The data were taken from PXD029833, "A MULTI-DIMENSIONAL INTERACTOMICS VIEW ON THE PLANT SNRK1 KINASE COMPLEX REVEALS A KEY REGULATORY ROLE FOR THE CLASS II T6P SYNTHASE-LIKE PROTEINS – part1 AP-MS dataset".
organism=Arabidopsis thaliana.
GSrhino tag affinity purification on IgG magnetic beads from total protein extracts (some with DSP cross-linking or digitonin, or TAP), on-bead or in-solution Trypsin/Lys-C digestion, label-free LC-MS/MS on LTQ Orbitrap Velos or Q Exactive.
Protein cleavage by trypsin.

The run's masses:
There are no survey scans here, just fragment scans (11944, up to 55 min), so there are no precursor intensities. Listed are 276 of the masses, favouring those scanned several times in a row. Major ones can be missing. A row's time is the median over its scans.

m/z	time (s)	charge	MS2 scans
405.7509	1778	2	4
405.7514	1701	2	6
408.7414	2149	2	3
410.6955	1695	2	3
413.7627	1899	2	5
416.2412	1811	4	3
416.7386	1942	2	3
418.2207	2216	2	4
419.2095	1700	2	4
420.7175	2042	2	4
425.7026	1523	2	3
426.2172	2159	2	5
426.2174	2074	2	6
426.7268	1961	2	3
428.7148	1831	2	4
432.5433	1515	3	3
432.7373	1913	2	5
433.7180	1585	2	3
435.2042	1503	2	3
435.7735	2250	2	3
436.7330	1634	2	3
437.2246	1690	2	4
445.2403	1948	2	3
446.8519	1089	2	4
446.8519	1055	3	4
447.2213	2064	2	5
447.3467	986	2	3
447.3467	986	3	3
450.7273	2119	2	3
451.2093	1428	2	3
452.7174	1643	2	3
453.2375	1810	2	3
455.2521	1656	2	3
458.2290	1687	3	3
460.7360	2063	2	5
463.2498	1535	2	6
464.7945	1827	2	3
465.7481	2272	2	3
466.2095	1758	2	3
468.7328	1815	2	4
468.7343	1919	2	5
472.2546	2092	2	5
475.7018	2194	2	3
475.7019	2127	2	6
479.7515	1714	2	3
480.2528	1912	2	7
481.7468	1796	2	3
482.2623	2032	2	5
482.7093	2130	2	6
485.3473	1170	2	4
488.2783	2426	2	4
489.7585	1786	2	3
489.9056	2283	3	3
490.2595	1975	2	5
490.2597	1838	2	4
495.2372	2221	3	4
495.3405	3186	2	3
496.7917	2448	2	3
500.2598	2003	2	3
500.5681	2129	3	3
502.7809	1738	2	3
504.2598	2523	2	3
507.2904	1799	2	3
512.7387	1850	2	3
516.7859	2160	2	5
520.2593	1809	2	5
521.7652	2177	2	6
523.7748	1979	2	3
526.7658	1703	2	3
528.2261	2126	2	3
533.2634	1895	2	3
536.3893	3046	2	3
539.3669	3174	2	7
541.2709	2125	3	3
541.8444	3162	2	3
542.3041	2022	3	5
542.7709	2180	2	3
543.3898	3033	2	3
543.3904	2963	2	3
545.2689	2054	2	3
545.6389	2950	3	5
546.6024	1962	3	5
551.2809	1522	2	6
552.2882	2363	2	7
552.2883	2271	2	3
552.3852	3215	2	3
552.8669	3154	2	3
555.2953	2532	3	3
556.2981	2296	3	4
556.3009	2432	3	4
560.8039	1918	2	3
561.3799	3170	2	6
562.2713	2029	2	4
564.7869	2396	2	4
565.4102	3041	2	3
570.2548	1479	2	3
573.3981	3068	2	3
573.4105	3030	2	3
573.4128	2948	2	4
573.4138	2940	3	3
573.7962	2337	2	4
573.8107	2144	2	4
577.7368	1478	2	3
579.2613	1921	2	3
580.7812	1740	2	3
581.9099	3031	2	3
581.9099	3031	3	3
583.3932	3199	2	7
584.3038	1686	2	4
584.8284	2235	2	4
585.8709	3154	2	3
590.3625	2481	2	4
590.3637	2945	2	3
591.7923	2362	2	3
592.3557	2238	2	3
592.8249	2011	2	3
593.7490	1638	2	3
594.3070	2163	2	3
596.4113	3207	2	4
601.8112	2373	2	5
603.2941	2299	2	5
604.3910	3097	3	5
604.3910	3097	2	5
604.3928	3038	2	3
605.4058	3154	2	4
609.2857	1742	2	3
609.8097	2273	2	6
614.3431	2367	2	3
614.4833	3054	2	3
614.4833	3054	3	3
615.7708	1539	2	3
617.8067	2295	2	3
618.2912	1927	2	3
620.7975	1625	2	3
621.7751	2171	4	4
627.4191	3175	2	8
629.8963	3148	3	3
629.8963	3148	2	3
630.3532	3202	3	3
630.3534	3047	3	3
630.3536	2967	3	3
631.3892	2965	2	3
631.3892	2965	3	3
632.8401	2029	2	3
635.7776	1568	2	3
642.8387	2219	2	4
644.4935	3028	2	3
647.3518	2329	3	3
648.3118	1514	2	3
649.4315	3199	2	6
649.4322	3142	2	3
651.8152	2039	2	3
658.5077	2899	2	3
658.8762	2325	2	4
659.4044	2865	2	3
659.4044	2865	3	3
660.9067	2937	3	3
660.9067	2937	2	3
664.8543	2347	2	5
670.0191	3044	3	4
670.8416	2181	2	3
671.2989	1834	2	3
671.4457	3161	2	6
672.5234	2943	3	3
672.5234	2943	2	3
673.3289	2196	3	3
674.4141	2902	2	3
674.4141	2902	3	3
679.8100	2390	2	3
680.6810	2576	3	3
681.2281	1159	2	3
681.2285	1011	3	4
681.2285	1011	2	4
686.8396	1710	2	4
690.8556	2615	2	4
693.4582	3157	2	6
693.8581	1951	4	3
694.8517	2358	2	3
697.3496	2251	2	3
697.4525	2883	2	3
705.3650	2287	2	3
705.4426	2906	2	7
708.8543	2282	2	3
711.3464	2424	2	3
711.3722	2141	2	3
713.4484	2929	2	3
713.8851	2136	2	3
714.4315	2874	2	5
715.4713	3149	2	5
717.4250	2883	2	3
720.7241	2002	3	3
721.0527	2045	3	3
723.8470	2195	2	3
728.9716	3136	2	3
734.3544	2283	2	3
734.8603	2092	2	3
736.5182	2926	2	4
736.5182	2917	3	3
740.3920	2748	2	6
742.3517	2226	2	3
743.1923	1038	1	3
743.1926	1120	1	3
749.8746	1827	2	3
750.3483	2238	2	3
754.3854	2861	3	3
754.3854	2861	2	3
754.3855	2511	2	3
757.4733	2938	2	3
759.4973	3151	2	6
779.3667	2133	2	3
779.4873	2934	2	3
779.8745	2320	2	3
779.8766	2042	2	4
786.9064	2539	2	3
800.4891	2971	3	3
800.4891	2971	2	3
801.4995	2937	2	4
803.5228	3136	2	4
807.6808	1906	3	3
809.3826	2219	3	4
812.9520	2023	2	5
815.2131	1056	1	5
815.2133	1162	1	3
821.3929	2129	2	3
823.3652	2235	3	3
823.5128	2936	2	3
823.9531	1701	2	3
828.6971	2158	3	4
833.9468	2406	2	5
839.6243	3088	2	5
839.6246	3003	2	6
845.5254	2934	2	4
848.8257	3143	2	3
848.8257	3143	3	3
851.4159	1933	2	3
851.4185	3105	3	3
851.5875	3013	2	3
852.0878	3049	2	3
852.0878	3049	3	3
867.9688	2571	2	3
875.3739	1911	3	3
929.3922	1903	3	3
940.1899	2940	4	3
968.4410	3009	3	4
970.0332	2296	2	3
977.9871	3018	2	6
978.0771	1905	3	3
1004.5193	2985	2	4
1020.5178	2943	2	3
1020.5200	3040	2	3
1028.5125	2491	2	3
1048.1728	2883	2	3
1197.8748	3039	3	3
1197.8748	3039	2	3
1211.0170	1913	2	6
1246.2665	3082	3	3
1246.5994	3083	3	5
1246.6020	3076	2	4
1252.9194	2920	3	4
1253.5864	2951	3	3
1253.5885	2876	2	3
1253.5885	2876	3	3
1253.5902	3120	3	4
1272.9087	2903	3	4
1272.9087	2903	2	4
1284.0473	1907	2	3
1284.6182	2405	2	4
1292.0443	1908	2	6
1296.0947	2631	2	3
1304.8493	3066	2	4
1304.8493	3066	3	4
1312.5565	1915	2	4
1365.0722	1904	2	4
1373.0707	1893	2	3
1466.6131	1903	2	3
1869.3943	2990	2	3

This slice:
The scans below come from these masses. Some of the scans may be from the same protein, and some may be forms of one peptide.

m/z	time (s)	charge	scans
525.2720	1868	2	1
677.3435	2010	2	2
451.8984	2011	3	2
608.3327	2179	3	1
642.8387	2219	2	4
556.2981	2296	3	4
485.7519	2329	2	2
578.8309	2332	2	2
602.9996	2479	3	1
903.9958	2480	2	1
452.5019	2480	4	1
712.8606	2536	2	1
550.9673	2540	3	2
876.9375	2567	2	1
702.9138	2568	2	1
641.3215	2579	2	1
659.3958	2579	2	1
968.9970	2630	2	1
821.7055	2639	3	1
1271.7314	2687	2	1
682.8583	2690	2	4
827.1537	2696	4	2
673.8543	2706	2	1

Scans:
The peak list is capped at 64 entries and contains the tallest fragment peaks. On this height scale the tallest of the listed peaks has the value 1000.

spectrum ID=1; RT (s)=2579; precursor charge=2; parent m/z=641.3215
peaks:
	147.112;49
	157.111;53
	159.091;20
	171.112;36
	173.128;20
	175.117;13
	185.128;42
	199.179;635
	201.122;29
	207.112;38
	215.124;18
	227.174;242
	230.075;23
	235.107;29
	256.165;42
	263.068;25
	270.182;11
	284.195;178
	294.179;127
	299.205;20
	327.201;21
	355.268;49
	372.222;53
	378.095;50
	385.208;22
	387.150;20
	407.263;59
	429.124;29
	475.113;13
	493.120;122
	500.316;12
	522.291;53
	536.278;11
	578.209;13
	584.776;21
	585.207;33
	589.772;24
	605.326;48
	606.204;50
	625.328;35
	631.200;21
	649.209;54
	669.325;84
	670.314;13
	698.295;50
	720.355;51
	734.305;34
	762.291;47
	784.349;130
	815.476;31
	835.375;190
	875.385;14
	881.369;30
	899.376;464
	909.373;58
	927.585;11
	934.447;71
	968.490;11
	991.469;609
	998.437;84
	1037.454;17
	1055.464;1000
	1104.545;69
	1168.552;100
Ion assignments: [(147.112, "y(1)"), (171.112, "int LG"), (199.179, "a(2)"), (227.174, "b(2)"), (263.068, "int DM[+15.9949]"), (270.182, "int LGV"), (284.195, "b(3)"), (294.179, "y(2)"), (378.095, "int DDM[+15.9949]"), (385.208, "int LGVD"), (387.150, "int GVDD"), (407.263, "y(3)"), (493.120, "int DDM[+15.9949]D"), (522.291, "y(4)"), (584.776, "y(10)²⁺"), (605.326, "y(5)-CH4SO"), (669.325, "y(5)"), (720.355, "y(6)-CH4SO"), (784.349, "y(6)"), (835.375, "y(7)-CH4SO"), (875.385, "b(8)"), (881.369, "y(7)-H2O"), (899.376, "y(7)"), (934.447, "y(8)-CH4SO"), (991.469, "y(9)-CH4SO"), (998.437, "y(8)"), (1037.454, "y(9)-H2O"), (1055.464, "y(9)"), (1104.545, "y(10)-CH4SO"), (1168.552, "y(10)")]
Best hit: LLGVDDM[+15.9949]DIFK (prob. 0.50); else ILGVDDM[+15.9949]DIFK (prob. 0.50)
The I/L forms fit the peaks equally well.
From: Alpha,alpha-trehalose-phosphate synthase [UDP-forming] 5 (TPS5, O23617) (or a close relative)

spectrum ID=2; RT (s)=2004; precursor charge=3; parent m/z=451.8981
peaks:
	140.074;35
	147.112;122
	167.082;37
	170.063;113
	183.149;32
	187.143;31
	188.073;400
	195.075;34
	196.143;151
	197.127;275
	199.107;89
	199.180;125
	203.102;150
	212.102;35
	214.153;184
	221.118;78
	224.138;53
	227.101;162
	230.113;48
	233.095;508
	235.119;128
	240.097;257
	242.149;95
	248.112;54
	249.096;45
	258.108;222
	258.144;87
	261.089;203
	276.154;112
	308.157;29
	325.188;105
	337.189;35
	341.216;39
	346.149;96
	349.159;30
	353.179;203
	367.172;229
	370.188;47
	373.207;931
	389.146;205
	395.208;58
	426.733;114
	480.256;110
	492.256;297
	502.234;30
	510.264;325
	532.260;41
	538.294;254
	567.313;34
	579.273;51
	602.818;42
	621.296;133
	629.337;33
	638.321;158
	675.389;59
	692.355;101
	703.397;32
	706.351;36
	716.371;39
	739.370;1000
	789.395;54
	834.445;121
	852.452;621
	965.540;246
Ion assignments: [(147.112, "y(1)"), (199.107, "int PE-CO"), (212.102, "int TQ-H2O"), (214.153, "int QL-CO"), (227.101, "int PE"), (230.113, "int TQ"), (233.095, "a(2)"), (235.119, "int HP"), (240.097, "int EQ-H2O"), (242.149, "int QL"), (258.108, "int EQ"), (258.144, "y(2)-H2O"), (261.089, "b(2)"), (276.154, "y(2)"), (349.159, "int TQH-H2O"), (367.172, "int TQH"), (370.188, "y(6)²⁺"), (373.207, "y(3)"), (389.146, "b(3)"), (426.733, "y(7)²⁺"), (480.256, "int LTQH"), (492.256, "y(4)-H2O"), (502.234, "b(4)"), (510.264, "y(4)"), (538.294, "y(9)-H2O²⁺"), (602.818, "y(10)-H2O²⁺"), (621.296, "y(5)-NH3"), (638.321, "y(5)"), (716.371, "b(6)"), (739.370, "y(6)"), (834.445, "y(7)-H2O"), (852.452, "y(7)"), (965.540, "y(8)")]
Best hit: MEQLLTQHPEK (prob. 0.99)
From: Alpha,alpha-trehalose-phosphate synthase [UDP-forming] 5 (TPS5, O23617)

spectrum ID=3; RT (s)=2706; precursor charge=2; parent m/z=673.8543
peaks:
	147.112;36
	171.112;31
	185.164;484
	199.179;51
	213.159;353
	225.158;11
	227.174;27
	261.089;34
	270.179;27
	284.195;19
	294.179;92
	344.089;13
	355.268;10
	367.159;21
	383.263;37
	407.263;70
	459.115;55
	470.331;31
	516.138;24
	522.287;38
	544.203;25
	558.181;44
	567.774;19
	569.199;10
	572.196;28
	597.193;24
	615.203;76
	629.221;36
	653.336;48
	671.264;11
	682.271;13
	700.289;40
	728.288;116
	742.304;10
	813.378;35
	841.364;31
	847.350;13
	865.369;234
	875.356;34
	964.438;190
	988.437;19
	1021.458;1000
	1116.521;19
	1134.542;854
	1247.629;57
Ion assignments: [(147.112, "y(1)"), (171.112, "int LG"), (185.164, "a(2)"), (199.179, "int LL-CO"), (213.159, "b(2)"), (227.174, "int LL"), (270.179, "int LGV"), (284.195, "int LLG"), (294.179, "y(2)"), (344.089, "int D[-18.0106]DM"), (355.268, "a(4)"), (383.263, "b(4)"), (407.263, "y(3)"), (459.115, "int D[-18.0106]DMD"), (522.287, "y(4)"), (567.774, "y(10)²⁺"), (865.369, "y(7)"), (964.438, "y(8)"), (1021.458, "y(9)"), (1134.542, "y(10)"), (1247.629, "y(11)")]
Best hit: VLLGVD[-18.0106]DMDIFK (prob. 0.30); else VILGVD[-18.0106]DMDIFK (prob. 0.30); else VLLGVDD[-18.0106]MDIFK (prob. 0.30)
From: Alpha,alpha-trehalose-phosphate synthase [UDP-forming] 5 (TPS5, O23617)

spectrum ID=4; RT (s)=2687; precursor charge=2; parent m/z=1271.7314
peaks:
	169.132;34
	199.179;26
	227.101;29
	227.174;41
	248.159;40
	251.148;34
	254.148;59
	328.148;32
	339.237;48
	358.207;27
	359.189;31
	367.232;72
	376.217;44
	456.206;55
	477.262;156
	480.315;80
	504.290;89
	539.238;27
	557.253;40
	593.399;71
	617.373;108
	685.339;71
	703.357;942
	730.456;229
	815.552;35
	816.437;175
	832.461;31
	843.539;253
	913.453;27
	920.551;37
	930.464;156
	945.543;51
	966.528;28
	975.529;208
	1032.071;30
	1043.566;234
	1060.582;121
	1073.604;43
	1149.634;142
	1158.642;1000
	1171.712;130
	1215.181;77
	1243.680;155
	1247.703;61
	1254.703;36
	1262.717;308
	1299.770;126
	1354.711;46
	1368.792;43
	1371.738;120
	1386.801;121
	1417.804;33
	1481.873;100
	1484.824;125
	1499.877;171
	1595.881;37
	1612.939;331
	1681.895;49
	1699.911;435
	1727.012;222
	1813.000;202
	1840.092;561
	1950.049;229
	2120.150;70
Ion assignments: [(199.179, "a(2)"), (227.101, "int PE"), (227.174, "b(2)"), (248.159, "y(2)"), (251.148, "int IH"), (254.148, "int PVG"), (328.148, "int PET"), (358.207, "y(3)-H2O"), (359.189, "y(3)-NH3"), (367.232, "int LPVG"), (376.217, "y(3)"), (456.206, "int PETQ"), (477.262, "y(4)"), (480.315, "b(5)"), (504.290, "int PVGIH"), (557.253, "int PETQT"), (593.399, "b(6)"), (617.373, "int PVGIHI"), (703.357, "y(6)"), (730.456, "b(7)"), (816.437, "y(7)"), (843.539, "b(8)"), (913.453, "y(8)-NH3"), (920.551, "b(17)²⁺"), (966.528, "y(17)-H2O²⁺"), (975.529, "y(17)²⁺"), (1032.071, "y(18)²⁺"), (1043.566, "y(9)"), (1060.582, "y(19)²⁺"), (1149.634, "y(21)-H2O²⁺"), (1158.642, "y(21)²⁺"), (1171.712, "b(11)"), (1215.181, "y(22)²⁺"), (1243.680, "y(11)"), (1262.717, "parent-H2O²⁺"), (1299.770, "b(12)"), (1354.711, "y(12)-NH3"), (1368.792, "b(13)-H2O"), (1371.738, "y(12)"), (1386.801, "b(13)"), (1481.873, "b(14)-H2O"), (1484.824, "y(13)"), (1499.877, "b(14)"), (1681.895, "y(15)-H2O"), (1699.911, "y(15)"), (1727.012, "b(16)"), (1813.000, "y(16)"), (1840.092, "b(17)"), (1950.049, "y(17)"), (2120.150, "y(19)")]
Best hit: ILPVGIHISQLQSILNLPETQTK (prob. 0.99)
From: Alpha,alpha-trehalose-phosphate synthase [UDP-forming] 5 (TPS5, O23617)

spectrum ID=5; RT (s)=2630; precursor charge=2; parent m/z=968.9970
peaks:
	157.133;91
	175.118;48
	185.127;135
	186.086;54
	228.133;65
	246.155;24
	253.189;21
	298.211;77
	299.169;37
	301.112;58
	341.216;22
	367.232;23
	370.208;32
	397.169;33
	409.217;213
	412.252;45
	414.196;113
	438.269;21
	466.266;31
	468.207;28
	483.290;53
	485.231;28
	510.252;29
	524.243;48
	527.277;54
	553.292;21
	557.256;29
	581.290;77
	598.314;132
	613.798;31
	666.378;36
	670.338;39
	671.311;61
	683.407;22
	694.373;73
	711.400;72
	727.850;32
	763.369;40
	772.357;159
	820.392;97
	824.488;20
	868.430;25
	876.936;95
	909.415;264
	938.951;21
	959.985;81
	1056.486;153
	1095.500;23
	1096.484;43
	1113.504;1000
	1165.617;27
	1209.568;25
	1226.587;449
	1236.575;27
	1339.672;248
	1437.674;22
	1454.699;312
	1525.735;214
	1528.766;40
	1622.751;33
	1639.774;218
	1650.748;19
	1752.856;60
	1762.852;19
Ion assignments: [(157.133, "a(2)"), (175.118, "y(1)"), (185.127, "b(2)"), (186.086, "int NA"), (228.133, "int LN"), (246.155, "y(2)"), (298.211, "b(3)"), (299.169, "int LNA"), (301.112, "int NAD"), (341.216, "int LLN"), (409.217, "y(3)"), (412.252, "b(4)"), (414.196, "int LNAD"), (466.266, "b(5)-NH3"), (483.290, "b(5)"), (524.243, "y(4)"), (557.256, "y(9)²⁺"), (581.290, "b(6)-NH3"), (598.314, "b(6)"), (613.798, "y(10)²⁺"), (670.338, "y(11)²⁺"), (671.311, "y(5)"), (683.407, "a(7)"), (694.373, "b(7)-NH3"), (711.400, "b(7)"), (727.850, "y(12)²⁺"), (763.369, "y(13)²⁺"), (772.357, "y(6)"), (820.392, "y(14)²⁺"), (824.488, "b(8)"), (876.936, "y(15)²⁺"), (909.415, "y(7)"), (959.985, "parent-H2O²⁺"), (1056.486, "y(8)"), (1095.500, "y(9)-H2O"), (1096.484, "y(9)-NH3"), (1113.504, "y(9)"), (1209.568, "y(10)-NH3"), (1226.587, "y(10)"), (1339.672, "y(11)"), (1437.674, "y(12)-NH3"), (1454.699, "y(12)"), (1525.735, "y(13)"), (1528.766, "b(14)"), (1622.751, "y(14)-NH3"), (1639.774, "y(14)"), (1752.856, "y(15)")]
Best hit: ALLNADLIGFHTFDYAR (prob. 0.99)
From: Alpha,alpha-trehalose-phosphate synthase [UDP-forming] 5 (TPS5, O23617)

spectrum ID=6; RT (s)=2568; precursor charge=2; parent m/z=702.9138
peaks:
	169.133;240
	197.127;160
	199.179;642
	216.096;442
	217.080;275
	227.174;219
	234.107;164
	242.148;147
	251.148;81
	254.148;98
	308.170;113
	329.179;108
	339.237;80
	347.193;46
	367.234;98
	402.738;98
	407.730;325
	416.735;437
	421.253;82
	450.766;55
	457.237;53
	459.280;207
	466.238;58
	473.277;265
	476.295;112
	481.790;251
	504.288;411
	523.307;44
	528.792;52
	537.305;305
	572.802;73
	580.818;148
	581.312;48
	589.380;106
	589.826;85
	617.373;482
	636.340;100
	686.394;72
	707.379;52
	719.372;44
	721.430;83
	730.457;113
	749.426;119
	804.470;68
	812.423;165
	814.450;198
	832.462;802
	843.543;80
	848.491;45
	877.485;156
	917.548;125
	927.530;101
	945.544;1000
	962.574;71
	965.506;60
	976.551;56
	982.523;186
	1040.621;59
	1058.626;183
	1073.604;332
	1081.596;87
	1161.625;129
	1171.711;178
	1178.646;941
Against scan 4, the neutral mass is about 1137.64 Da lighter. The peaks in common include scan 4's b(2), b(7), b(8) and b(11). Moved by the same mass, divided by the ion's charge: that scan's y(12) to 234.107 (y(2) here), y(13) to 347.193 (y(3) here), y(17) to 812.423 (y(7) here), y(19) to 982.523 (y(9) here), y(21)²⁺ to 589.826 (y(11)²⁺ here).
Ion assignments: [(199.179, "a(2)"), (216.096, "y(2)-H2O"), (217.080, "y(2)-NH3"), (227.174, "b(2)"), (234.107, "y(2)"), (254.148, "int PVG"), (308.170, "int GIH"), (329.179, "y(3)-H2O"), (347.193, "y(3)"), (367.234, "int LPVG"), (421.253, "int GIHI"), (457.237, "y(4)-H2O"), (466.238, "int HISQ"), (504.288, "int PVGIH"), (580.818, "y(11)-H2O²⁺"), (581.312, "y(11)-NH3²⁺"), (589.826, "y(11)²⁺"), (617.373, "int PVGIHI"), (730.457, "b(7)"), (812.423, "y(7)"), (843.543, "b(8)"), (965.506, "y(9)-NH3"), (982.523, "y(9)"), (1040.621, "b(10)-H2O"), (1058.626, "b(10)"), (1081.596, "y(10)"), (1161.625, "y(11)-NH3"), (1171.711, "b(11)"), (1178.646, "y(11)")]
Best hit: ILPVGIHISQLQS (prob. 0.99)
From: Alpha,alpha-trehalose-phosphate synthase [UDP-forming] 5 (TPS5, O23617)

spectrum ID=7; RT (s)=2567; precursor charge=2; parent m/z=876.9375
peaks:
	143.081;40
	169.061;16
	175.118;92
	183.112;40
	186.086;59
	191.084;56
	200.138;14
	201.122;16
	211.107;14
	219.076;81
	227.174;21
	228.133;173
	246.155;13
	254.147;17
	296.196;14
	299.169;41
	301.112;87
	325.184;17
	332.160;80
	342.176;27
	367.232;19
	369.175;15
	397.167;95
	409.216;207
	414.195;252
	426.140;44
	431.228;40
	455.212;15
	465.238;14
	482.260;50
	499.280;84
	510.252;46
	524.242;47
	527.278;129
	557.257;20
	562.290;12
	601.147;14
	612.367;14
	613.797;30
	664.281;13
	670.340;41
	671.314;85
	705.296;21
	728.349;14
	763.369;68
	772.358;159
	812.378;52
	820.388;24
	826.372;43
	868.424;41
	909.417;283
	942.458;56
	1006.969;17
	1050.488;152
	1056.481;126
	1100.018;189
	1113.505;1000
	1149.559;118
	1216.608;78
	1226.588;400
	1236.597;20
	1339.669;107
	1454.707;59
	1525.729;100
Against scan 5, the neutral mass is about 184.12 Da lighter. Shared peaks include that scan's y(10), y(10)²⁺, y(11), y(11)²⁺, y(12), y(13), y(13)²⁺ and y(14)²⁺. Shifted by that mass: scan 5's b(4) to 228.133 (b(2) here), b(5) to 299.169 (b(3) here), b(6) to 414.195 (b(4) here), b(7) to 527.278 (b(5) here).
Ion assignments: [(175.118, "y(1)"), (186.086, "int NA"), (200.138, "a(2)"), (211.107, "b(2)-NH3"), (227.174, "int LI"), (228.133, "b(2)"), (246.155, "y(2)"), (299.169, "b(3)"), (301.112, "int NAD"), (397.167, "b(4)-NH3"), (409.216, "y(3)"), (414.195, "b(4)"), (455.212, "y(7)²⁺"), (510.252, "b(5)-NH3"), (524.242, "y(4)"), (527.278, "b(5)"), (557.257, "y(9)²⁺"), (613.797, "y(10)²⁺"), (670.340, "y(11)²⁺"), (671.314, "y(5)"), (763.369, "y(13)²⁺"), (772.358, "y(6)"), (820.388, "y(14)²⁺"), (868.424, "parent-NH3²⁺"), (909.417, "y(7)"), (1056.481, "y(8)"), (1113.505, "y(9)"), (1226.588, "y(10)"), (1339.669, "y(11)"), (1454.707, "y(12)"), (1525.729, "y(13)")]
Best hit: LNADLIGFHTFDYAR (prob. 0.99)
From: Alpha,alpha-trehalose-phosphate synthase [UDP-forming] 5 (TPS5, O23617)

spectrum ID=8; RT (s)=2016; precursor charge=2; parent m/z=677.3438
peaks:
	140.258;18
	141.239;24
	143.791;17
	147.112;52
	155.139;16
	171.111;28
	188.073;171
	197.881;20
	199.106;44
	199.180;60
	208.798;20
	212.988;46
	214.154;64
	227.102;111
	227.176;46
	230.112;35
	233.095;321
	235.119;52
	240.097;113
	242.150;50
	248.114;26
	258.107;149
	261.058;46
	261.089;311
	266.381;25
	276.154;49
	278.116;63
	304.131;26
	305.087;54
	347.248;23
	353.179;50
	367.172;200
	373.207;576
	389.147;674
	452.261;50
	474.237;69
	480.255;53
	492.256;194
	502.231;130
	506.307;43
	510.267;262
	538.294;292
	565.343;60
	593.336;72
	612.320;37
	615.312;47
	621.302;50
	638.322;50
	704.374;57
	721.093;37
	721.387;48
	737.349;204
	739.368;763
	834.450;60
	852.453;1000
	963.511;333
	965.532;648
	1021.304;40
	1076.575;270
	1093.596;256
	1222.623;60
Same neutral mass as scan 2, at another charge and at about the same time. Shared peaks include scan 2's y(1), y(2), y(3), y(4), y(5), y(6), y(7) and y(8).
Ion assignments: [(147.112, "y(1)"), (199.106, "int PE-CO"), (199.180, "int LL-CO"), (214.154, "int QL-CO"), (227.102, "int PE"), (227.176, "int LL"), (230.112, "int TQ"), (233.095, "a(2)"), (235.119, "int HP"), (240.097, "int EQ-H2O"), (242.150, "int QL"), (258.107, "int EQ"), (261.089, "b(2)"), (276.154, "y(2)"), (367.172, "int TQH"), (373.207, "y(3)"), (389.147, "b(3)"), (474.237, "a(4)"), (480.255, "int LTQH"), (492.256, "y(4)-H2O"), (502.231, "b(4)"), (510.267, "y(4)"), (538.294, "y(9)-H2O²⁺"), (615.312, "b(5)"), (621.302, "y(5)-NH3"), (638.322, "y(5)"), (739.368, "y(6)"), (834.450, "y(7)-H2O"), (852.453, "y(7)"), (965.532, "y(8)"), (1076.575, "y(9)-NH3"), (1093.596, "y(9)")]
Best hit: MEQLLTQHPEK (prob. 0.99)
From: Alpha,alpha-trehalose-phosphate synthase [UDP-forming] 5 (TPS5, O23617)

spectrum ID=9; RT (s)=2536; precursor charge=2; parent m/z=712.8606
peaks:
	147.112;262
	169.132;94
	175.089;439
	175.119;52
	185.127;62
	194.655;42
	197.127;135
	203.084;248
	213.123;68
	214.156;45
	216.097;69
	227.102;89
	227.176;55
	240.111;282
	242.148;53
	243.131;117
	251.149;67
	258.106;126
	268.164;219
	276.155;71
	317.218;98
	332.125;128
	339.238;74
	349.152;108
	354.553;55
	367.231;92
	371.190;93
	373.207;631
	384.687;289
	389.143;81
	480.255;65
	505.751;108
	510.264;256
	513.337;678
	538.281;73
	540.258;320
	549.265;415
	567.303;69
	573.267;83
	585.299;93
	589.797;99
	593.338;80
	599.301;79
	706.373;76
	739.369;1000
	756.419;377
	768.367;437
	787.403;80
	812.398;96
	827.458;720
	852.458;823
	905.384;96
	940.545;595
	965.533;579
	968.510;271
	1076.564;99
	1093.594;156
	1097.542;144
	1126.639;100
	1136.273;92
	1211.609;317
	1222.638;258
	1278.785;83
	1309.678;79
Against scan 8, the neutral mass is about 71.03 Da heavier. Shared peaks include that scan's y(1), y(2), y(3), y(4), y(6), y(7), y(8) and y(9). Shifted by that mass: that scan's b(2) to 332.125 (b(3) here), b(4) to 573.267 (b(5) here).
Ion assignments: [(147.112, "y(1)"), (175.089, "a(2)"), (203.084, "b(2)"), (276.155, "y(2)"), (332.125, "b(3)"), (371.190, "int EQL"), (373.207, "y(3)"), (480.255, "int LTQH"), (510.264, "y(4)"), (573.267, "b(5)"), (739.369, "y(6)"), (787.403, "b(7)"), (852.458, "y(7)"), (965.533, "y(8)"), (1076.564, "y(9)-NH3"), (1093.594, "y(9)"), (1222.638, "y(10)")]
Best hit: AMEQLLTQHPEK (prob. 0.99)
From: Alpha,alpha-trehalose-phosphate synthase [UDP-forming] 5 (TPS5, O23617)

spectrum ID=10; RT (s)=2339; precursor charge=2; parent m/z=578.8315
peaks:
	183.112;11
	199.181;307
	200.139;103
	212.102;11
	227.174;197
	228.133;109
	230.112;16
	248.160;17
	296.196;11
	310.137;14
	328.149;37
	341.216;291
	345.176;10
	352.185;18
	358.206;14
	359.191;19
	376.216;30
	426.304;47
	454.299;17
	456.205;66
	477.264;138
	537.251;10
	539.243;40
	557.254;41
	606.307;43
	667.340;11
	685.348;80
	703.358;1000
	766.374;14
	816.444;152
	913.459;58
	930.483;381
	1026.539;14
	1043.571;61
Against scan 4, this peptide measures about 1385.80 Da lighter. Shared peaks include that scan's b(2), y(2), y(3), y(4), y(6), y(7) and y(9). Shifted by that mass: scan 4's b(16) to 341.216 (b(3) here), b(17) to 454.299 (b(4) here).
Ion assignments: [(199.181, "a(2)"), (200.139, "int LN-CO"), (212.102, "int TQ-H2O"), (227.174, "b(2)"), (228.133, "int LN"), (230.112, "int TQ"), (248.160, "y(2)"), (310.137, "int PET-H2O"), (328.149, "int PET"), (341.216, "b(3)"), (352.185, "y(6)²⁺"), (358.206, "y(3)-H2O"), (359.191, "y(3)-NH3"), (376.216, "y(3)"), (426.304, "a(4)"), (454.299, "b(4)"), (456.205, "int PETQ"), (477.264, "y(4)"), (557.254, "int PETQT"), (606.307, "y(5)"), (685.348, "y(6)-H2O"), (703.358, "y(6)"), (816.444, "y(7)"), (913.459, "y(8)-NH3"), (930.483, "y(8)"), (1026.539, "y(9)-NH3"), (1043.571, "y(9)")]
Best hit: ILNLPETQTK (prob. 0.99)
From: Alpha,alpha-trehalose-phosphate synthase [UDP-forming] 5 (TPS5, O23617)

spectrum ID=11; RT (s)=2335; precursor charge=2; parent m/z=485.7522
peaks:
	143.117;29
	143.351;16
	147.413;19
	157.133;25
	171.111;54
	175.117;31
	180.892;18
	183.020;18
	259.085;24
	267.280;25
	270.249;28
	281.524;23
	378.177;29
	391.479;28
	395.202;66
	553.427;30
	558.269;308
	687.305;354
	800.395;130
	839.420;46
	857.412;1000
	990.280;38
Ion assignments: [(143.117, "a(2)"), (171.111, "b(2)"), (175.117, "y(1)"), (378.177, "y(3)-NH3"), (395.202, "y(3)"), (558.269, "y(4)"), (687.305, "y(5)"), (800.395, "y(6)"), (839.420, "y(7)-H2O"), (857.412, "y(7)")]
Best hit: IGLEYYGR (prob. 0.99)
From: Alpha,alpha-trehalose-phosphate synthase [UDP-forming] 5 (TPS5, O23617) (or a close relative)

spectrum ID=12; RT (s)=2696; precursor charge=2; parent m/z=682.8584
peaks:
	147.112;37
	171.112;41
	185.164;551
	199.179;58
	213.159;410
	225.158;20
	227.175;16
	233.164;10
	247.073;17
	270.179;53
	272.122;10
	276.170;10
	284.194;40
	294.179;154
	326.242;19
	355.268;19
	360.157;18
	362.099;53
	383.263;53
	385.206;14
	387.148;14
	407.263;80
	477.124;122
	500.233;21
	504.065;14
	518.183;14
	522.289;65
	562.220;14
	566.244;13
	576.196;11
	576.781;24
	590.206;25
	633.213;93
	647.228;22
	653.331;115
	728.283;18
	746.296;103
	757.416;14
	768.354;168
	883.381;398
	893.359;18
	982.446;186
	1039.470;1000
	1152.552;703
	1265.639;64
Ion assignments: [(147.112, "y(1)"), (171.112, "int LG"), (185.164, "a(2)"), (199.179, "int LL-CO"), (213.159, "b(2)"), (227.175, "int LL"), (247.073, "int DM"), (270.179, "int LGV"), (272.122, "int GVD"), (276.170, "y(2)-H2O"), (284.194, "int LLG"), (294.179, "y(2)"), (326.242, "b(3)"), (355.268, "a(4)"), (360.157, "int MDI"), (362.099, "int DDM"), (383.263, "b(4)"), (385.206, "int LGVD"), (387.148, "int GVDD"), (407.263, "y(3)"), (477.124, "int DDMD"), (522.289, "y(4)"), (576.781, "y(10)²⁺"), (653.331, "y(5)"), (768.354, "y(6)"), (883.381, "y(7)"), (982.446, "y(8)"), (1039.470, "y(9)"), (1152.552, "y(10)"), (1265.639, "y(11)")]
Best hit: VLLGVDDMDIFK (prob. 0.50); else VILGVDDMDIFK (prob. 0.50)
The I/L forms fit the peaks equally well.
From: Alpha,alpha-trehalose-phosphate synthase [UDP-forming] 5 (TPS5, O23617)

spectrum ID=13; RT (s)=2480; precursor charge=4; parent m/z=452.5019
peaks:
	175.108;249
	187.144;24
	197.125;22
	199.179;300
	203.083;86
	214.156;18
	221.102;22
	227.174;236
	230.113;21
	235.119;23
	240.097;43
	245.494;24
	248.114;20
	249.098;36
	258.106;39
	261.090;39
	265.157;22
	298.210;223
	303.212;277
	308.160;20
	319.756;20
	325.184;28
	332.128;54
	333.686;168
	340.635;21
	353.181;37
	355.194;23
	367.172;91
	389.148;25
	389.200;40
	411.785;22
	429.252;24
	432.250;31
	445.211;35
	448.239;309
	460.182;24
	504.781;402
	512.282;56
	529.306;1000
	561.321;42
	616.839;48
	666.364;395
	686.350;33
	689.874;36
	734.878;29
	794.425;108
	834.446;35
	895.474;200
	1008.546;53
Ion assignments: [(199.179, "a(2)"), (203.083, "int AM"), (227.174, "b(2)"), (230.113, "int TQ"), (235.119, "int HP"), (240.097, "int EQ-H2O"), (258.106, "int EQ"), (261.090, "int ME"), (265.157, "y(4)²⁺"), (298.210, "b(3)"), (303.212, "y(2)"), (332.128, "int AME"), (333.686, "y(5)²⁺"), (355.194, "int PEK"), (367.172, "int TQH"), (389.148, "int MEQ"), (389.200, "y(6)-NH3²⁺"), (429.252, "b(4)"), (432.250, "y(3)"), (445.211, "int LAME"), (448.239, "y(7)²⁺"), (460.182, "int AMEQ"), (504.781, "y(8)²⁺"), (512.282, "y(4)-NH3"), (529.306, "y(4)"), (561.321, "y(9)²⁺"), (616.839, "y(10)-NH3²⁺"), (666.364, "y(5)"), (686.350, "b(6)"), (689.874, "y(11)²⁺"), (794.425, "y(6)"), (895.474, "y(7)"), (1008.546, "y(8)")]
Best hit: LLAMEQLLTQHPEKR (prob. 0.99)
From: Alpha,alpha-trehalose-phosphate synthase [UDP-forming] 5 (TPS5, O23617)

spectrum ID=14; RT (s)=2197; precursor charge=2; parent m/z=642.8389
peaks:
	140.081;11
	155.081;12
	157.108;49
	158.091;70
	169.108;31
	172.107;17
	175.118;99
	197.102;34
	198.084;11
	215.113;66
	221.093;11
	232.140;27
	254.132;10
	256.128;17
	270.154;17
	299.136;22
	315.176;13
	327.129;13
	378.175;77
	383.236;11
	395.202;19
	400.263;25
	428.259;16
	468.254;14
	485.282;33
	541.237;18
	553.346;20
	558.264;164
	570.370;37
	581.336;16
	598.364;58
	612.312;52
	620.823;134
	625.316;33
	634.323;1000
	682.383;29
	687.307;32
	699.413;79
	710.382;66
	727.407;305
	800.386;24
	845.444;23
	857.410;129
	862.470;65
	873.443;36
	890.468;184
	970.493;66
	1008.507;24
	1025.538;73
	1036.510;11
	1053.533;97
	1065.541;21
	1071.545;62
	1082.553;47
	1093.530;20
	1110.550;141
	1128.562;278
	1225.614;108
Relative to scan 11, the neutral mass is about 314.17 Da heavier. The peaks in common include that scan's y(1), y(3), y(4), y(5), y(6) and y(7). Shifted by that mass: scan 11's b(2) to 485.282 (b(5) here).
Ion assignments: [(157.108, "y(1)-H2O"), (158.091, "y(1)-NH3"), (175.118, "y(1)"), (197.102, "b(2)-NH3"), (215.113, "y(2)-NH3"), (221.093, "int YG"), (232.140, "y(2)"), (299.136, "int YY-CO"), (315.176, "b(3)"), (327.129, "int YY"), (378.175, "y(3)-NH3"), (395.202, "y(3)"), (400.263, "a(4)"), (428.259, "b(4)"), (468.254, "b(5)-NH3"), (485.282, "b(5)"), (541.237, "y(4)-NH3"), (558.264, "y(4)"), (570.370, "a(6)"), (581.336, "b(6)-NH3"), (598.364, "b(6)"), (634.323, "parent-NH3²⁺"), (687.307, "y(5)"), (699.413, "a(7)"), (710.382, "b(7)-NH3"), (727.407, "b(7)"), (800.386, "y(6)"), (857.410, "y(7)"), (862.470, "a(8)"), (873.443, "b(8)-NH3"), (890.468, "b(8)"), (970.493, "y(8)"), (1025.538, "a(9)"), (1036.510, "b(9)-NH3"), (1053.533, "b(9)"), (1071.545, "y(9)"), (1082.553, "a(10)"), (1093.530, "b(10)-NH3"), (1110.550, "b(10)"), (1128.562, "y(10)")]
Best hit: RGTIGLEYYGR (prob. 0.99)
From: Alpha,alpha-trehalose-phosphate synthase [UDP-forming] 5 (TPS5, O23617)

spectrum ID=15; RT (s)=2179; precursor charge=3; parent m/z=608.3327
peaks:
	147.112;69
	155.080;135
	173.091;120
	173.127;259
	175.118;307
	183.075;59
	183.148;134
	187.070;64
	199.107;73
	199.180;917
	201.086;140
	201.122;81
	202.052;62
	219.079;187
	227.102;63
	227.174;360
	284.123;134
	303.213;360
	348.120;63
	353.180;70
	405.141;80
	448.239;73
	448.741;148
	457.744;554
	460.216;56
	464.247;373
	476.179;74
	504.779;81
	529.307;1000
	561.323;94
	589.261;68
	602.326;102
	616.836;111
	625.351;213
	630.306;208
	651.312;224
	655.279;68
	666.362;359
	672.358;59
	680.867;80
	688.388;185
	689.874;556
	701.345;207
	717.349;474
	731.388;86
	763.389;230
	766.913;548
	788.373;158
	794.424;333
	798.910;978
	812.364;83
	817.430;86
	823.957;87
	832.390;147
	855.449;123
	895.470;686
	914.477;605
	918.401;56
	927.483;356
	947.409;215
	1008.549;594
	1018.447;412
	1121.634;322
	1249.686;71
Compared with scan 13, this peptide measures about 16.00 Da heavier. Shared peaks include scan 13's y(5), y(6), y(7), y(7)²⁺, y(8), y(8)²⁺, y(9)²⁺ and y(11)²⁺.
Ion assignments: [(175.118, "y(1)"), (199.107, "int PE-CO"), (199.180, "a(2)"), (219.079, "int AM[+15.9949]"), (227.102, "int PE"), (227.174, "b(2)"), (303.213, "y(2)"), (348.120, "int AM[+15.9949]E"), (405.141, "int M[+15.9949]EQ"), (448.239, "y(7)²⁺"), (476.179, "int AM[+15.9949]EQ"), (504.779, "y(8)²⁺"), (529.307, "y(4)"), (561.323, "y(9)²⁺"), (602.326, "parent-H2O³⁺"), (616.836, "y(10)-NH3²⁺"), (625.351, "y(10)²⁺"), (666.362, "y(5)"), (680.867, "y(11)-H2O²⁺"), (689.874, "y(11)²⁺"), (731.388, "y(12)-CH4SO²⁺"), (763.389, "y(12)²⁺"), (766.913, "y(13)-CH4SO²⁺"), (794.424, "y(6)"), (798.910, "y(13)²⁺"), (855.449, "y(14)²⁺"), (895.470, "y(7)"), (1008.549, "y(8)"), (1121.634, "y(9)"), (1249.686, "y(10)")]
Best hit: LLAM[+15.9949]EQLLTQHPEKR (prob. 0.99)
From: Alpha,alpha-trehalose-phosphate synthase [UDP-forming] 5 (TPS5, O23617)

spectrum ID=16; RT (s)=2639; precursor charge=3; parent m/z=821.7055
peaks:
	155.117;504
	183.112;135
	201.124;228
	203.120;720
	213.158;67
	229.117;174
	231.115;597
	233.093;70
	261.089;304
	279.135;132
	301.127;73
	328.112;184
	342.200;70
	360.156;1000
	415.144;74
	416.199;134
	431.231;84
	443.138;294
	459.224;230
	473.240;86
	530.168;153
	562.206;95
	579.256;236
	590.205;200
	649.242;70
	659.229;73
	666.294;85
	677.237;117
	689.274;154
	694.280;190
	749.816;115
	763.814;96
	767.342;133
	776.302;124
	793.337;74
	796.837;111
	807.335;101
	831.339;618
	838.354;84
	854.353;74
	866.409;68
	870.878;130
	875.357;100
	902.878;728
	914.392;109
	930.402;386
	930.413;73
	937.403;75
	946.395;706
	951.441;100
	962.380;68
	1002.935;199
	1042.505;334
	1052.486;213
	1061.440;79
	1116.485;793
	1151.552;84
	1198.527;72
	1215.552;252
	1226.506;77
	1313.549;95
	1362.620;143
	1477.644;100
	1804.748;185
Ion assignments: [(183.112, "int IS-H2O"), (201.124, "int IS"), (203.120, "a(2)"), (213.158, "int VI"), (229.117, "int EV"), (231.115, "b(2)"), (233.093, "int ME-CO"), (261.089, "int ME"), (279.135, "y(2)"), (301.127, "int YH"), (328.112, "int PDD"), (342.200, "int EVI"), (360.156, "b(3)"), (415.144, "int SPDD"), (431.231, "a(4)"), (443.138, "int PDDD"), (459.224, "b(4)"), (473.240, "int MEVI"), (579.256, "y(4)"), (590.205, "int PDDDF"), (689.274, "int PDDDFV"), (694.280, "y(5)"), (767.342, "y(6)-CH4SO"), (796.837, "y(12)²⁺"), (831.339, "y(6)"), (854.353, "y(13)²⁺"), (866.409, "y(7)-CH4SO"), (870.878, "y(14)-CH4SO²⁺"), (902.878, "y(14)²⁺"), (914.392, "y(15)-CH4SO²⁺"), (930.413, "y(7)"), (946.395, "y(15)²⁺"), (1002.935, "y(16)²⁺"), (1052.486, "y(8)-CH4SO"), (1116.485, "y(8)"), (1151.552, "y(9)-CH4SO"), (1215.552, "y(9)"), (1362.620, "y(10)"), (1477.644, "y(11)"), (1804.748, "y(14)")]
Best hit: VMEVISPDDDFVWVHDYHLM[+15.9949] (prob. 0.99)
From: Alpha,alpha-trehalose-phosphate synthase [UDP-forming] 5 (TPS5, O23617)

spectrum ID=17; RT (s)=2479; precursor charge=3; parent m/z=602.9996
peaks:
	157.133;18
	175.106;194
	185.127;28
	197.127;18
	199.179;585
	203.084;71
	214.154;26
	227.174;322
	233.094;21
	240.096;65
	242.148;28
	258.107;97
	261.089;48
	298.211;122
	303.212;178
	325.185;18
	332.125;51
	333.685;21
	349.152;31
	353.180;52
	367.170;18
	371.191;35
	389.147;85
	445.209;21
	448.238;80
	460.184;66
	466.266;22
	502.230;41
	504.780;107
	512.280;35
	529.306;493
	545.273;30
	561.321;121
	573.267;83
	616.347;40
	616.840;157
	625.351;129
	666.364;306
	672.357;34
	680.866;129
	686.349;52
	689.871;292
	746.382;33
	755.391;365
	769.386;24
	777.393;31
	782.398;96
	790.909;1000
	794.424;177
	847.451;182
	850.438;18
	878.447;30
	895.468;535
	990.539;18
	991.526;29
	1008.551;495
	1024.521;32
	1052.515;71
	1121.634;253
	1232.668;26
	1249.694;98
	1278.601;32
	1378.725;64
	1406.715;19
Same neutral mass as scan 13, at another charge and at about the same time. The peaks in common include that scan's y(5)²⁺, y(6), y(7), y(7)²⁺, y(8), y(8)²⁺, y(9)²⁺ and y(11)²⁺.
Ion assignments: [(157.133, "int LA-CO"), (185.127, "int LA"), (199.179, "a(2)"), (203.084, "int AM"), (214.154, "int QL-CO"), (227.174, "b(2)"), (233.094, "int ME-CO"), (240.096, "int EQ-H2O"), (242.148, "int QL"), (258.107, "int EQ"), (261.089, "int ME"), (298.211, "b(3)"), (303.212, "y(2)"), (332.125, "int AME"), (333.685, "y(5)²⁺"), (353.180, "int EQL-H2O"), (367.170, "int TQH"), (371.191, "int EQL"), (389.147, "int MEQ"), (445.209, "int LAME"), (448.238, "y(7)²⁺"), (460.184, "int AMEQ"), (502.230, "int MEQL"), (504.780, "y(8)²⁺"), (512.280, "y(4)-NH3"), (529.306, "y(4)"), (561.321, "y(9)²⁺"), (616.347, "y(10)-H2O²⁺"), (616.840, "y(10)-NH3²⁺"), (625.351, "y(10)²⁺"), (666.364, "y(5)"), (680.866, "y(11)-H2O²⁺"), (686.349, "b(6)"), (689.871, "y(11)²⁺"), (746.382, "y(12)-H2O²⁺"), (755.391, "y(12)²⁺"), (777.393, "y(6)-NH3"), (790.909, "y(13)²⁺"), (794.424, "y(6)"), (847.451, "y(14)²⁺"), (878.447, "y(7)-NH3"), (895.468, "y(7)"), (990.539, "y(8)-H2O"), (991.526, "y(8)-NH3"), (1008.551, "y(8)"), (1121.634, "y(9)"), (1232.668, "y(10)-NH3"), (1249.694, "y(10)"), (1378.725, "y(11)")]
Best hit: LLAMEQLLTQHPEKR (prob. 0.99)
From: Alpha,alpha-trehalose-phosphate synthase [UDP-forming] 5 (TPS5, O23617)

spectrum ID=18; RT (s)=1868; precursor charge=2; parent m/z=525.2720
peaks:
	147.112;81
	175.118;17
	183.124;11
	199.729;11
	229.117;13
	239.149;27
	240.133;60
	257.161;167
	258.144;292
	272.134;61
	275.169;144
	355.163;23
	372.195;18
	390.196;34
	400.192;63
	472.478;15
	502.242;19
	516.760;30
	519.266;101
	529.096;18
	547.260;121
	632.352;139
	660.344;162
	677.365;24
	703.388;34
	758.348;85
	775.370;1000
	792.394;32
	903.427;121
Ion assignments: [(147.112, "y(1)"), (229.117, "int LD"), (257.161, "y(2)-H2O"), (258.144, "y(2)-NH3"), (272.134, "b(2)"), (275.169, "y(2)"), (372.195, "a(3)"), (390.196, "y(3)"), (400.192, "b(3)"), (516.760, "parent-NH3²⁺"), (519.266, "a(4)"), (547.260, "b(4)"), (632.352, "a(5)"), (660.344, "b(5)"), (758.348, "b(6)-NH3"), (775.370, "b(6)"), (903.427, "b(7)")]
Best hit: RDQFLDQK (prob. 0.99)
From: Alpha,alpha-trehalose-phosphate synthase [UDP-forming] 5 (TPS5, O23617)

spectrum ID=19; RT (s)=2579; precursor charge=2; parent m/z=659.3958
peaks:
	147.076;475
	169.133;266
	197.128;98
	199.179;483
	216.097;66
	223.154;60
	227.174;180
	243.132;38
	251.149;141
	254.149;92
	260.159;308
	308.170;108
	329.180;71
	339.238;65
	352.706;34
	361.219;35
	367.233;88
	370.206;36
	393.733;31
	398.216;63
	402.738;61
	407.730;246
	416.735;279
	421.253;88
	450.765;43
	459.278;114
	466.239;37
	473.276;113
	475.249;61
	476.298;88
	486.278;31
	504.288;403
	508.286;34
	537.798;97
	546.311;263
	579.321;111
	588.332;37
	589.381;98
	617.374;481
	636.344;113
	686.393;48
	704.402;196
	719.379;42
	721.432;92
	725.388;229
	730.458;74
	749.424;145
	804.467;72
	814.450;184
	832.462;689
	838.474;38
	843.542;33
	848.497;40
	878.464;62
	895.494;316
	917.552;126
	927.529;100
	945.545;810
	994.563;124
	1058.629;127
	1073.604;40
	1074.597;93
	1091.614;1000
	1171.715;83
Against scan 6, the neutral mass is about 87.04 Da lighter. The peaks in common include that scan's b(2), b(7), b(8), b(10) and b(11). Shifted by that mass: that scan's y(2) to 147.076 (y(1) here), y(3) to 260.159 (y(2) here), y(7) to 725.388 (y(6) here), y(9) to 895.494 (y(8) here), y(10) to 994.563 (y(9) here).
Ion assignments: [(147.076, "y(1)"), (169.133, "int PV-CO"), (197.128, "int PV"), (199.179, "a(2)"), (216.097, "int SQ"), (223.154, "int IH-CO"), (227.174, "b(2)"), (243.132, "y(2)-NH3"), (251.149, "int IH"), (254.149, "int PVG"), (260.159, "y(2)"), (308.170, "int GIH"), (329.180, "int ISQ"), (367.233, "int LPVG"), (370.206, "y(3)-H2O"), (421.253, "int GIHI"), (466.239, "int HISQ"), (475.249, "y(4)"), (504.288, "int PVGIH"), (537.798, "y(10)-NH3²⁺"), (546.311, "y(10)²⁺"), (588.332, "y(5)"), (617.374, "int PVGIHI"), (725.388, "y(6)"), (730.458, "b(7)"), (838.474, "y(7)"), (843.542, "b(8)"), (878.464, "y(8)-NH3"), (895.494, "y(8)"), (994.563, "y(9)"), (1058.629, "b(10)"), (1073.604, "y(10)-H2O"), (1074.597, "y(10)-NH3"), (1091.614, "y(10)"), (1171.715, "b(11)")]
Best hit: ILPVGIHISQLQ (prob. 0.99)
From: Alpha,alpha-trehalose-phosphate synthase [UDP-forming] 5 (TPS5, O23617)

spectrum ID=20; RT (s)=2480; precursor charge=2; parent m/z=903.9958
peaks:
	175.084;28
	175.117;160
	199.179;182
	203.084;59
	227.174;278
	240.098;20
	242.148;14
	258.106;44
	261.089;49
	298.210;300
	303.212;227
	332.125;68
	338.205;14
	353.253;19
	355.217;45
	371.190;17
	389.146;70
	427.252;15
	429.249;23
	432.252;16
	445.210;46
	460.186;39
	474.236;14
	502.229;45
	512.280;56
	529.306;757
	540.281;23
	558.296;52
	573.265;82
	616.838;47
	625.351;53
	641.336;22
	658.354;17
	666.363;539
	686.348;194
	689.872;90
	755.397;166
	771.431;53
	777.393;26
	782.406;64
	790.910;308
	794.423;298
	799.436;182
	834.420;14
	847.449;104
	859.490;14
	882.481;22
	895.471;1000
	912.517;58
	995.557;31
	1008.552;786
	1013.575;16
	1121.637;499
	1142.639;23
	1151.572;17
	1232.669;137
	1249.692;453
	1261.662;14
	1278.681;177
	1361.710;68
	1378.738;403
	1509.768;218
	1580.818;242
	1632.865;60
Same neutral mass as scan 17, at another charge and at about the same time. Shared peaks include scan 17's y(9), y(10), y(10)²⁺, y(11), y(11)²⁺, y(12)²⁺, y(13)²⁺ and y(14)²⁺.
Ion assignments: [(175.117, "y(1)"), (199.179, "a(2)"), (203.084, "int AM"), (227.174, "b(2)"), (240.098, "int EQ-H2O"), (242.148, "int QL"), (258.106, "int EQ"), (261.089, "int ME"), (298.210, "b(3)"), (303.212, "y(2)"), (332.125, "int AME"), (371.190, "int EQL"), (389.146, "int MEQ"), (429.249, "b(4)"), (432.252, "y(3)"), (445.210, "int LAME"), (460.186, "int AMEQ"), (502.229, "int MEQL"), (512.280, "y(4)-NH3"), (529.306, "y(4)"), (540.281, "b(5)-H2O"), (558.296, "b(5)"), (616.838, "y(10)-NH3²⁺"), (625.351, "y(10)²⁺"), (658.354, "a(6)"), (666.363, "y(5)"), (686.348, "b(6)"), (689.872, "y(11)²⁺"), (755.397, "y(12)²⁺"), (777.393, "y(6)-NH3"), (782.406, "b(7)-NH3"), (790.910, "y(13)²⁺"), (794.423, "y(6)"), (799.436, "b(7)"), (847.449, "y(14)²⁺"), (895.471, "y(7)"), (912.517, "b(8)"), (995.557, "b(9)-H2O"), (1008.552, "y(8)"), (1013.575, "b(9)"), (1121.637, "y(9)"), (1232.669, "y(10)-NH3"), (1249.692, "y(10)"), (1261.662, "b(11)-NH3"), (1278.681, "b(11)"), (1361.710, "y(11)-NH3"), (1378.738, "y(11)"), (1509.768, "y(12)"), (1580.818, "y(13)"), (1632.865, "b(14)")]
Best hit: LLAMEQLLTQHPEKR (prob. 0.99)
From: Alpha,alpha-trehalose-phosphate synthase [UDP-forming] 5 (TPS5, O23617)

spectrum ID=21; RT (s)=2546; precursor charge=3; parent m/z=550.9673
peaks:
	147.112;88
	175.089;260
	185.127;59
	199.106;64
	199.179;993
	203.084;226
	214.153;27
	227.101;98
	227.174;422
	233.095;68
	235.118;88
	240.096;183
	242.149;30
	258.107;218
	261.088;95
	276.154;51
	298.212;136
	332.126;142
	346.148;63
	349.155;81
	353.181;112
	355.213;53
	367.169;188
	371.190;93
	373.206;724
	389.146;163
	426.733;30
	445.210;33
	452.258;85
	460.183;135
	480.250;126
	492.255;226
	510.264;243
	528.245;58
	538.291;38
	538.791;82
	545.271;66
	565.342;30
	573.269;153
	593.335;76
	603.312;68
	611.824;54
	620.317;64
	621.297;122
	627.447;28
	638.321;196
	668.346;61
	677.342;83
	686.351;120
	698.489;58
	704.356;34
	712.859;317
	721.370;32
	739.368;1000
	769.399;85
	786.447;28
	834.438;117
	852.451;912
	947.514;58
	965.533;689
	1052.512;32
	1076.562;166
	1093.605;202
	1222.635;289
Relative to scan 17, the neutral mass is about 156.10 Da lighter. Recurring here: that scan's b(2), b(3) and b(6). Moved by the same mass: that scan's y(2) to 147.112 (y(1) here), y(4) to 373.206 (y(3) here), y(5) to 510.264 (y(4) here), y(6) to 638.321 (y(5) here), y(7) to 739.368 (y(6) here).
Ion assignments: [(147.112, "y(1)"), (175.089, "int AM-CO"), (185.127, "int LA"), (199.106, "int PE-CO"), (199.179, "a(2)"), (203.084, "int AM"), (214.153, "int QL-CO"), (227.101, "int PE"), (227.174, "b(2)"), (233.095, "int ME-CO"), (235.118, "int HP"), (240.096, "int EQ-H2O"), (242.149, "int QL"), (258.107, "int EQ"), (261.088, "int ME"), (276.154, "y(2)"), (298.212, "b(3)"), (332.126, "int AME"), (353.181, "int EQL-H2O"), (367.169, "int TQH"), (371.190, "int EQL"), (373.206, "y(3)"), (389.146, "int MEQ"), (426.733, "y(7)²⁺"), (445.210, "int LAME"), (460.183, "int AMEQ"), (492.255, "y(4)-H2O"), (510.264, "y(4)"), (538.291, "y(9)-H2O²⁺"), (538.791, "y(9)-NH3²⁺"), (603.312, "y(10)-NH3²⁺"), (611.824, "y(10)²⁺"), (620.317, "y(5)-H2O"), (621.297, "y(5)-NH3"), (638.321, "y(5)"), (668.346, "b(6)-H2O"), (677.342, "y(11)²⁺"), (686.351, "b(6)"), (712.859, "y(12)²⁺"), (739.368, "y(6)"), (769.399, "y(13)²⁺"), (834.438, "y(7)-H2O"), (852.451, "y(7)"), (965.533, "y(8)"), (1076.562, "y(9)-NH3"), (1222.635, "y(10)")]
Best hit: LLAMEQLLTQHPEK (prob. 0.99)
From: Alpha,alpha-trehalose-phosphate synthase [UDP-forming] 5 (TPS5, O23617)

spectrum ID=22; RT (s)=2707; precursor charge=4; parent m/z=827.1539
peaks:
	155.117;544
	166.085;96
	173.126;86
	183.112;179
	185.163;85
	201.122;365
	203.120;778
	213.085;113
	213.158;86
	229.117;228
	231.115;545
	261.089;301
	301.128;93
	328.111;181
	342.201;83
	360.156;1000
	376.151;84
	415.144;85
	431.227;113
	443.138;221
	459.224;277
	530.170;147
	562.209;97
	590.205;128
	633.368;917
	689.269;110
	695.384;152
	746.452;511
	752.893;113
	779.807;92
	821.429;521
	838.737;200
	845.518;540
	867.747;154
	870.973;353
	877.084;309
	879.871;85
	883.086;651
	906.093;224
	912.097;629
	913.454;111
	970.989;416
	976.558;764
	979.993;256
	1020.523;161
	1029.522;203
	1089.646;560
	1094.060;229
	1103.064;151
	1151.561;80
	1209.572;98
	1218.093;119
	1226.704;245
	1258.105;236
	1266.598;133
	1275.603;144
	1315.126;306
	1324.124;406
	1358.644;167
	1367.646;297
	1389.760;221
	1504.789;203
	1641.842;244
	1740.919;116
Compared with scan 16, the neutral mass is about 842.49 Da heavier. Recurring here: that scan's b(2), b(3) and b(4). Moved by the same mass, divided by the ion's charge: that scan's y(12)²⁺ to 1218.093 (y(19)²⁺ here), y(13)²⁺ to 1275.603 (y(20)²⁺ here), y(14)²⁺ to 1324.124 (y(21)²⁺ here), y(15)²⁺ to 1367.646 (y(22)²⁺ here).
Ion assignments: [(173.126, "int IS-CO"), (183.112, "int IS-H2O"), (185.163, "int VI-CO"), (201.122, "int IS"), (203.120, "a(2)"), (213.085, "int PD"), (213.158, "int VI"), (229.117, "int EV"), (231.115, "b(2)"), (261.089, "int ME"), (301.128, "int YH"), (328.111, "int PDD"), (342.201, "int EVI"), (360.156, "b(3)"), (415.144, "int SPDD"), (431.227, "a(4)"), (443.138, "int PDDD"), (459.224, "b(4)"), (590.205, "int PDDDF"), (633.368, "y(5)"), (689.269, "int PDDDFV"), (695.384, "y(11)²⁺"), (746.452, "y(6)"), (752.893, "y(12)²⁺"), (821.429, "y(13)²⁺"), (845.518, "y(7)"), (883.086, "y(21)³⁺"), (912.097, "y(22)³⁺"), (970.989, "y(15)-H2O²⁺"), (976.558, "y(8)"), (979.993, "y(15)²⁺"), (1020.523, "y(16)-H2O²⁺"), (1029.522, "y(16)²⁺"), (1089.646, "y(9)"), (1094.060, "y(17)-H2O²⁺"), (1103.064, "y(17)²⁺"), (1151.561, "y(18)-H2O²⁺"), (1209.572, "y(19)-NH3²⁺"), (1218.093, "y(19)²⁺"), (1226.704, "y(10)"), (1266.598, "y(20)-H2O²⁺"), (1275.603, "y(20)²⁺"), (1315.126, "y(21)-H2O²⁺"), (1324.124, "y(21)²⁺"), (1358.644, "y(22)-H2O²⁺"), (1367.646, "y(22)²⁺"), (1389.760, "y(11)"), (1504.789, "y(12)"), (1641.842, "y(13)"), (1740.919, "y(14)")]
Best hit: VMEVISPDDDFVW[+31.9898]VHDYHLMVLPTFLR (prob. 0.90)
From: Alpha,alpha-trehalose-phosphate synthase [UDP-forming] 5 (TPS5, O23617)

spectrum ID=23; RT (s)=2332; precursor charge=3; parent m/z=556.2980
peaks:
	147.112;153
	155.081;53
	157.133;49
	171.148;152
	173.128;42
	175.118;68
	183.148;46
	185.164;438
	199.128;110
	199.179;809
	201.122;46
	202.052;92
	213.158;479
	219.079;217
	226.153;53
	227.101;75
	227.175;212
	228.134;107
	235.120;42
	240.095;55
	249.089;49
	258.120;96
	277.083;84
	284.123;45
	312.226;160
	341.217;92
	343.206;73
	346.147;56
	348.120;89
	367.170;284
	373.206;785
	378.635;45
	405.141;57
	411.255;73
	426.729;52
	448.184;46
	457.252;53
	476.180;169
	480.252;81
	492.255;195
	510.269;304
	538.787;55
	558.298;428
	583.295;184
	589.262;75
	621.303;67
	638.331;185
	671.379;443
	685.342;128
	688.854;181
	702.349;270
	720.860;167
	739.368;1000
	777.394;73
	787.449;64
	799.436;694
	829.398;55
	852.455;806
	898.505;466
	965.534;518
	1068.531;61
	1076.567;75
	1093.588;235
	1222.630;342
Against scan 21, this peptide measures about 15.99 Da heavier. Recurring here: that scan's y(3), y(4), y(5), y(6), y(7), y(7)²⁺, y(8) and y(10). Moved by the same mass, divided by the ion's charge: scan 21's b(6) to 702.349, y(11)²⁺ to 685.342, y(12)²⁺ to 720.860, y(13)²⁺ to 777.394.
Ion assignments: [(147.112, "y(1)"), (199.179, "a(2)"), (219.079, "int AM[+15.9949]"), (227.101, "int PE"), (227.175, "b(2)"), (249.089, "int M[+15.9949]E-CO"), (277.083, "int M[+15.9949]E"), (348.120, "int AM[+15.9949]E"), (367.170, "int TQH"), (373.206, "y(3)"), (405.141, "int M[+15.9949]EQ"), (426.729, "y(7)²⁺"), (476.180, "int AM[+15.9949]EQ"), (480.252, "int LTQH"), (492.255, "y(4)-H2O"), (510.269, "y(4)"), (538.787, "y(9)-NH3²⁺"), (621.303, "y(5)-NH3"), (638.331, "y(5)"), (685.342, "y(11)²⁺"), (688.854, "y(12)-CH4SO²⁺"), (702.349, "b(6)"), (720.860, "y(12)²⁺"), (739.368, "y(6)"), (777.394, "y(13)²⁺"), (852.455, "y(7)"), (965.534, "y(8)"), (1076.567, "y(9)-NH3"), (1093.588, "y(9)"), (1222.630, "y(10)")]
Best hit: LLAM[+15.9949]EQLLTQHPEK (prob. 0.99)
From: Alpha,alpha-trehalose-phosphate synthase [UDP-forming] 5 (TPS5, O23617)

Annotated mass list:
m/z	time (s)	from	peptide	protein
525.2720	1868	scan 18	RDQFLDQK	TPS5
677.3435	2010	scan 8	MEQLLTQHPEK	TPS5
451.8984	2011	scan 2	MEQLLTQHPEK	TPS5
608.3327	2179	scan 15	LLAM[+15.9949]EQLLTQHPEKR	TPS5
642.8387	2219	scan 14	RGTIGLEYYGR	TPS5
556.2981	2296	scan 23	LLAM[+15.9949]EQLLTQHPEK	TPS5
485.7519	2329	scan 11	IGLEYYGR	TPS5 (or a close relative)
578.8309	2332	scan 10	ILNLPETQTK	TPS5
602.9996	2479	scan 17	LLAMEQLLTQHPEKR	TPS5
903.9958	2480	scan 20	LLAMEQLLTQHPEKR	TPS5
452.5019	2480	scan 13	LLAMEQLLTQHPEKR	TPS5
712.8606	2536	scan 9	AMEQLLTQHPEK	TPS5
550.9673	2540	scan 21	LLAMEQLLTQHPEK	TPS5
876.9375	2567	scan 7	LNADLIGFHTFDYAR	TPS5
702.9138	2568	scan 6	ILPVGIHISQLQS	TPS5
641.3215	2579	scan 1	LLGVDDM[+15.9949]DIFK (I or L uncertain)	TPS5 (or a close relative)
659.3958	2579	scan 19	ILPVGIHISQLQ	TPS5
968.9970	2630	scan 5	ALLNADLIGFHTFDYAR	TPS5
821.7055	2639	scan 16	VMEVISPDDDFVWVHDYHLM[+15.9949]	TPS5
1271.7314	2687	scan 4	ILPVGIHISQLQSILNLPETQTK	TPS5
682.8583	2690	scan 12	VLLGVDDMDIFK (I or L uncertain)	TPS5
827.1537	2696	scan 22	VMEVISPDDDFVW[+31.9898]VHDYHLMVLPTFLR	TPS5
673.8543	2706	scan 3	VLLGVD[-18.0106]DMDIFK (site uncertain)	TPS5

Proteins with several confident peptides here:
- Scans 1, 2, 3, 4, 5, 6, 7, 8, 9, 10, 11, 12, 13, 14, 15, 16, 17, 18, 19, 20, 21, 22 and 23: 17 peptides of Alpha,alpha-trehalose-phosphate synthase [UDP-forming] 5 (TPS5, O23617). These scans cover residues 191-217, 251-267, 285-295, 301-323, 328-347 and 353-367 of its 862 residues. 2 of the peptides could also come from a close relative.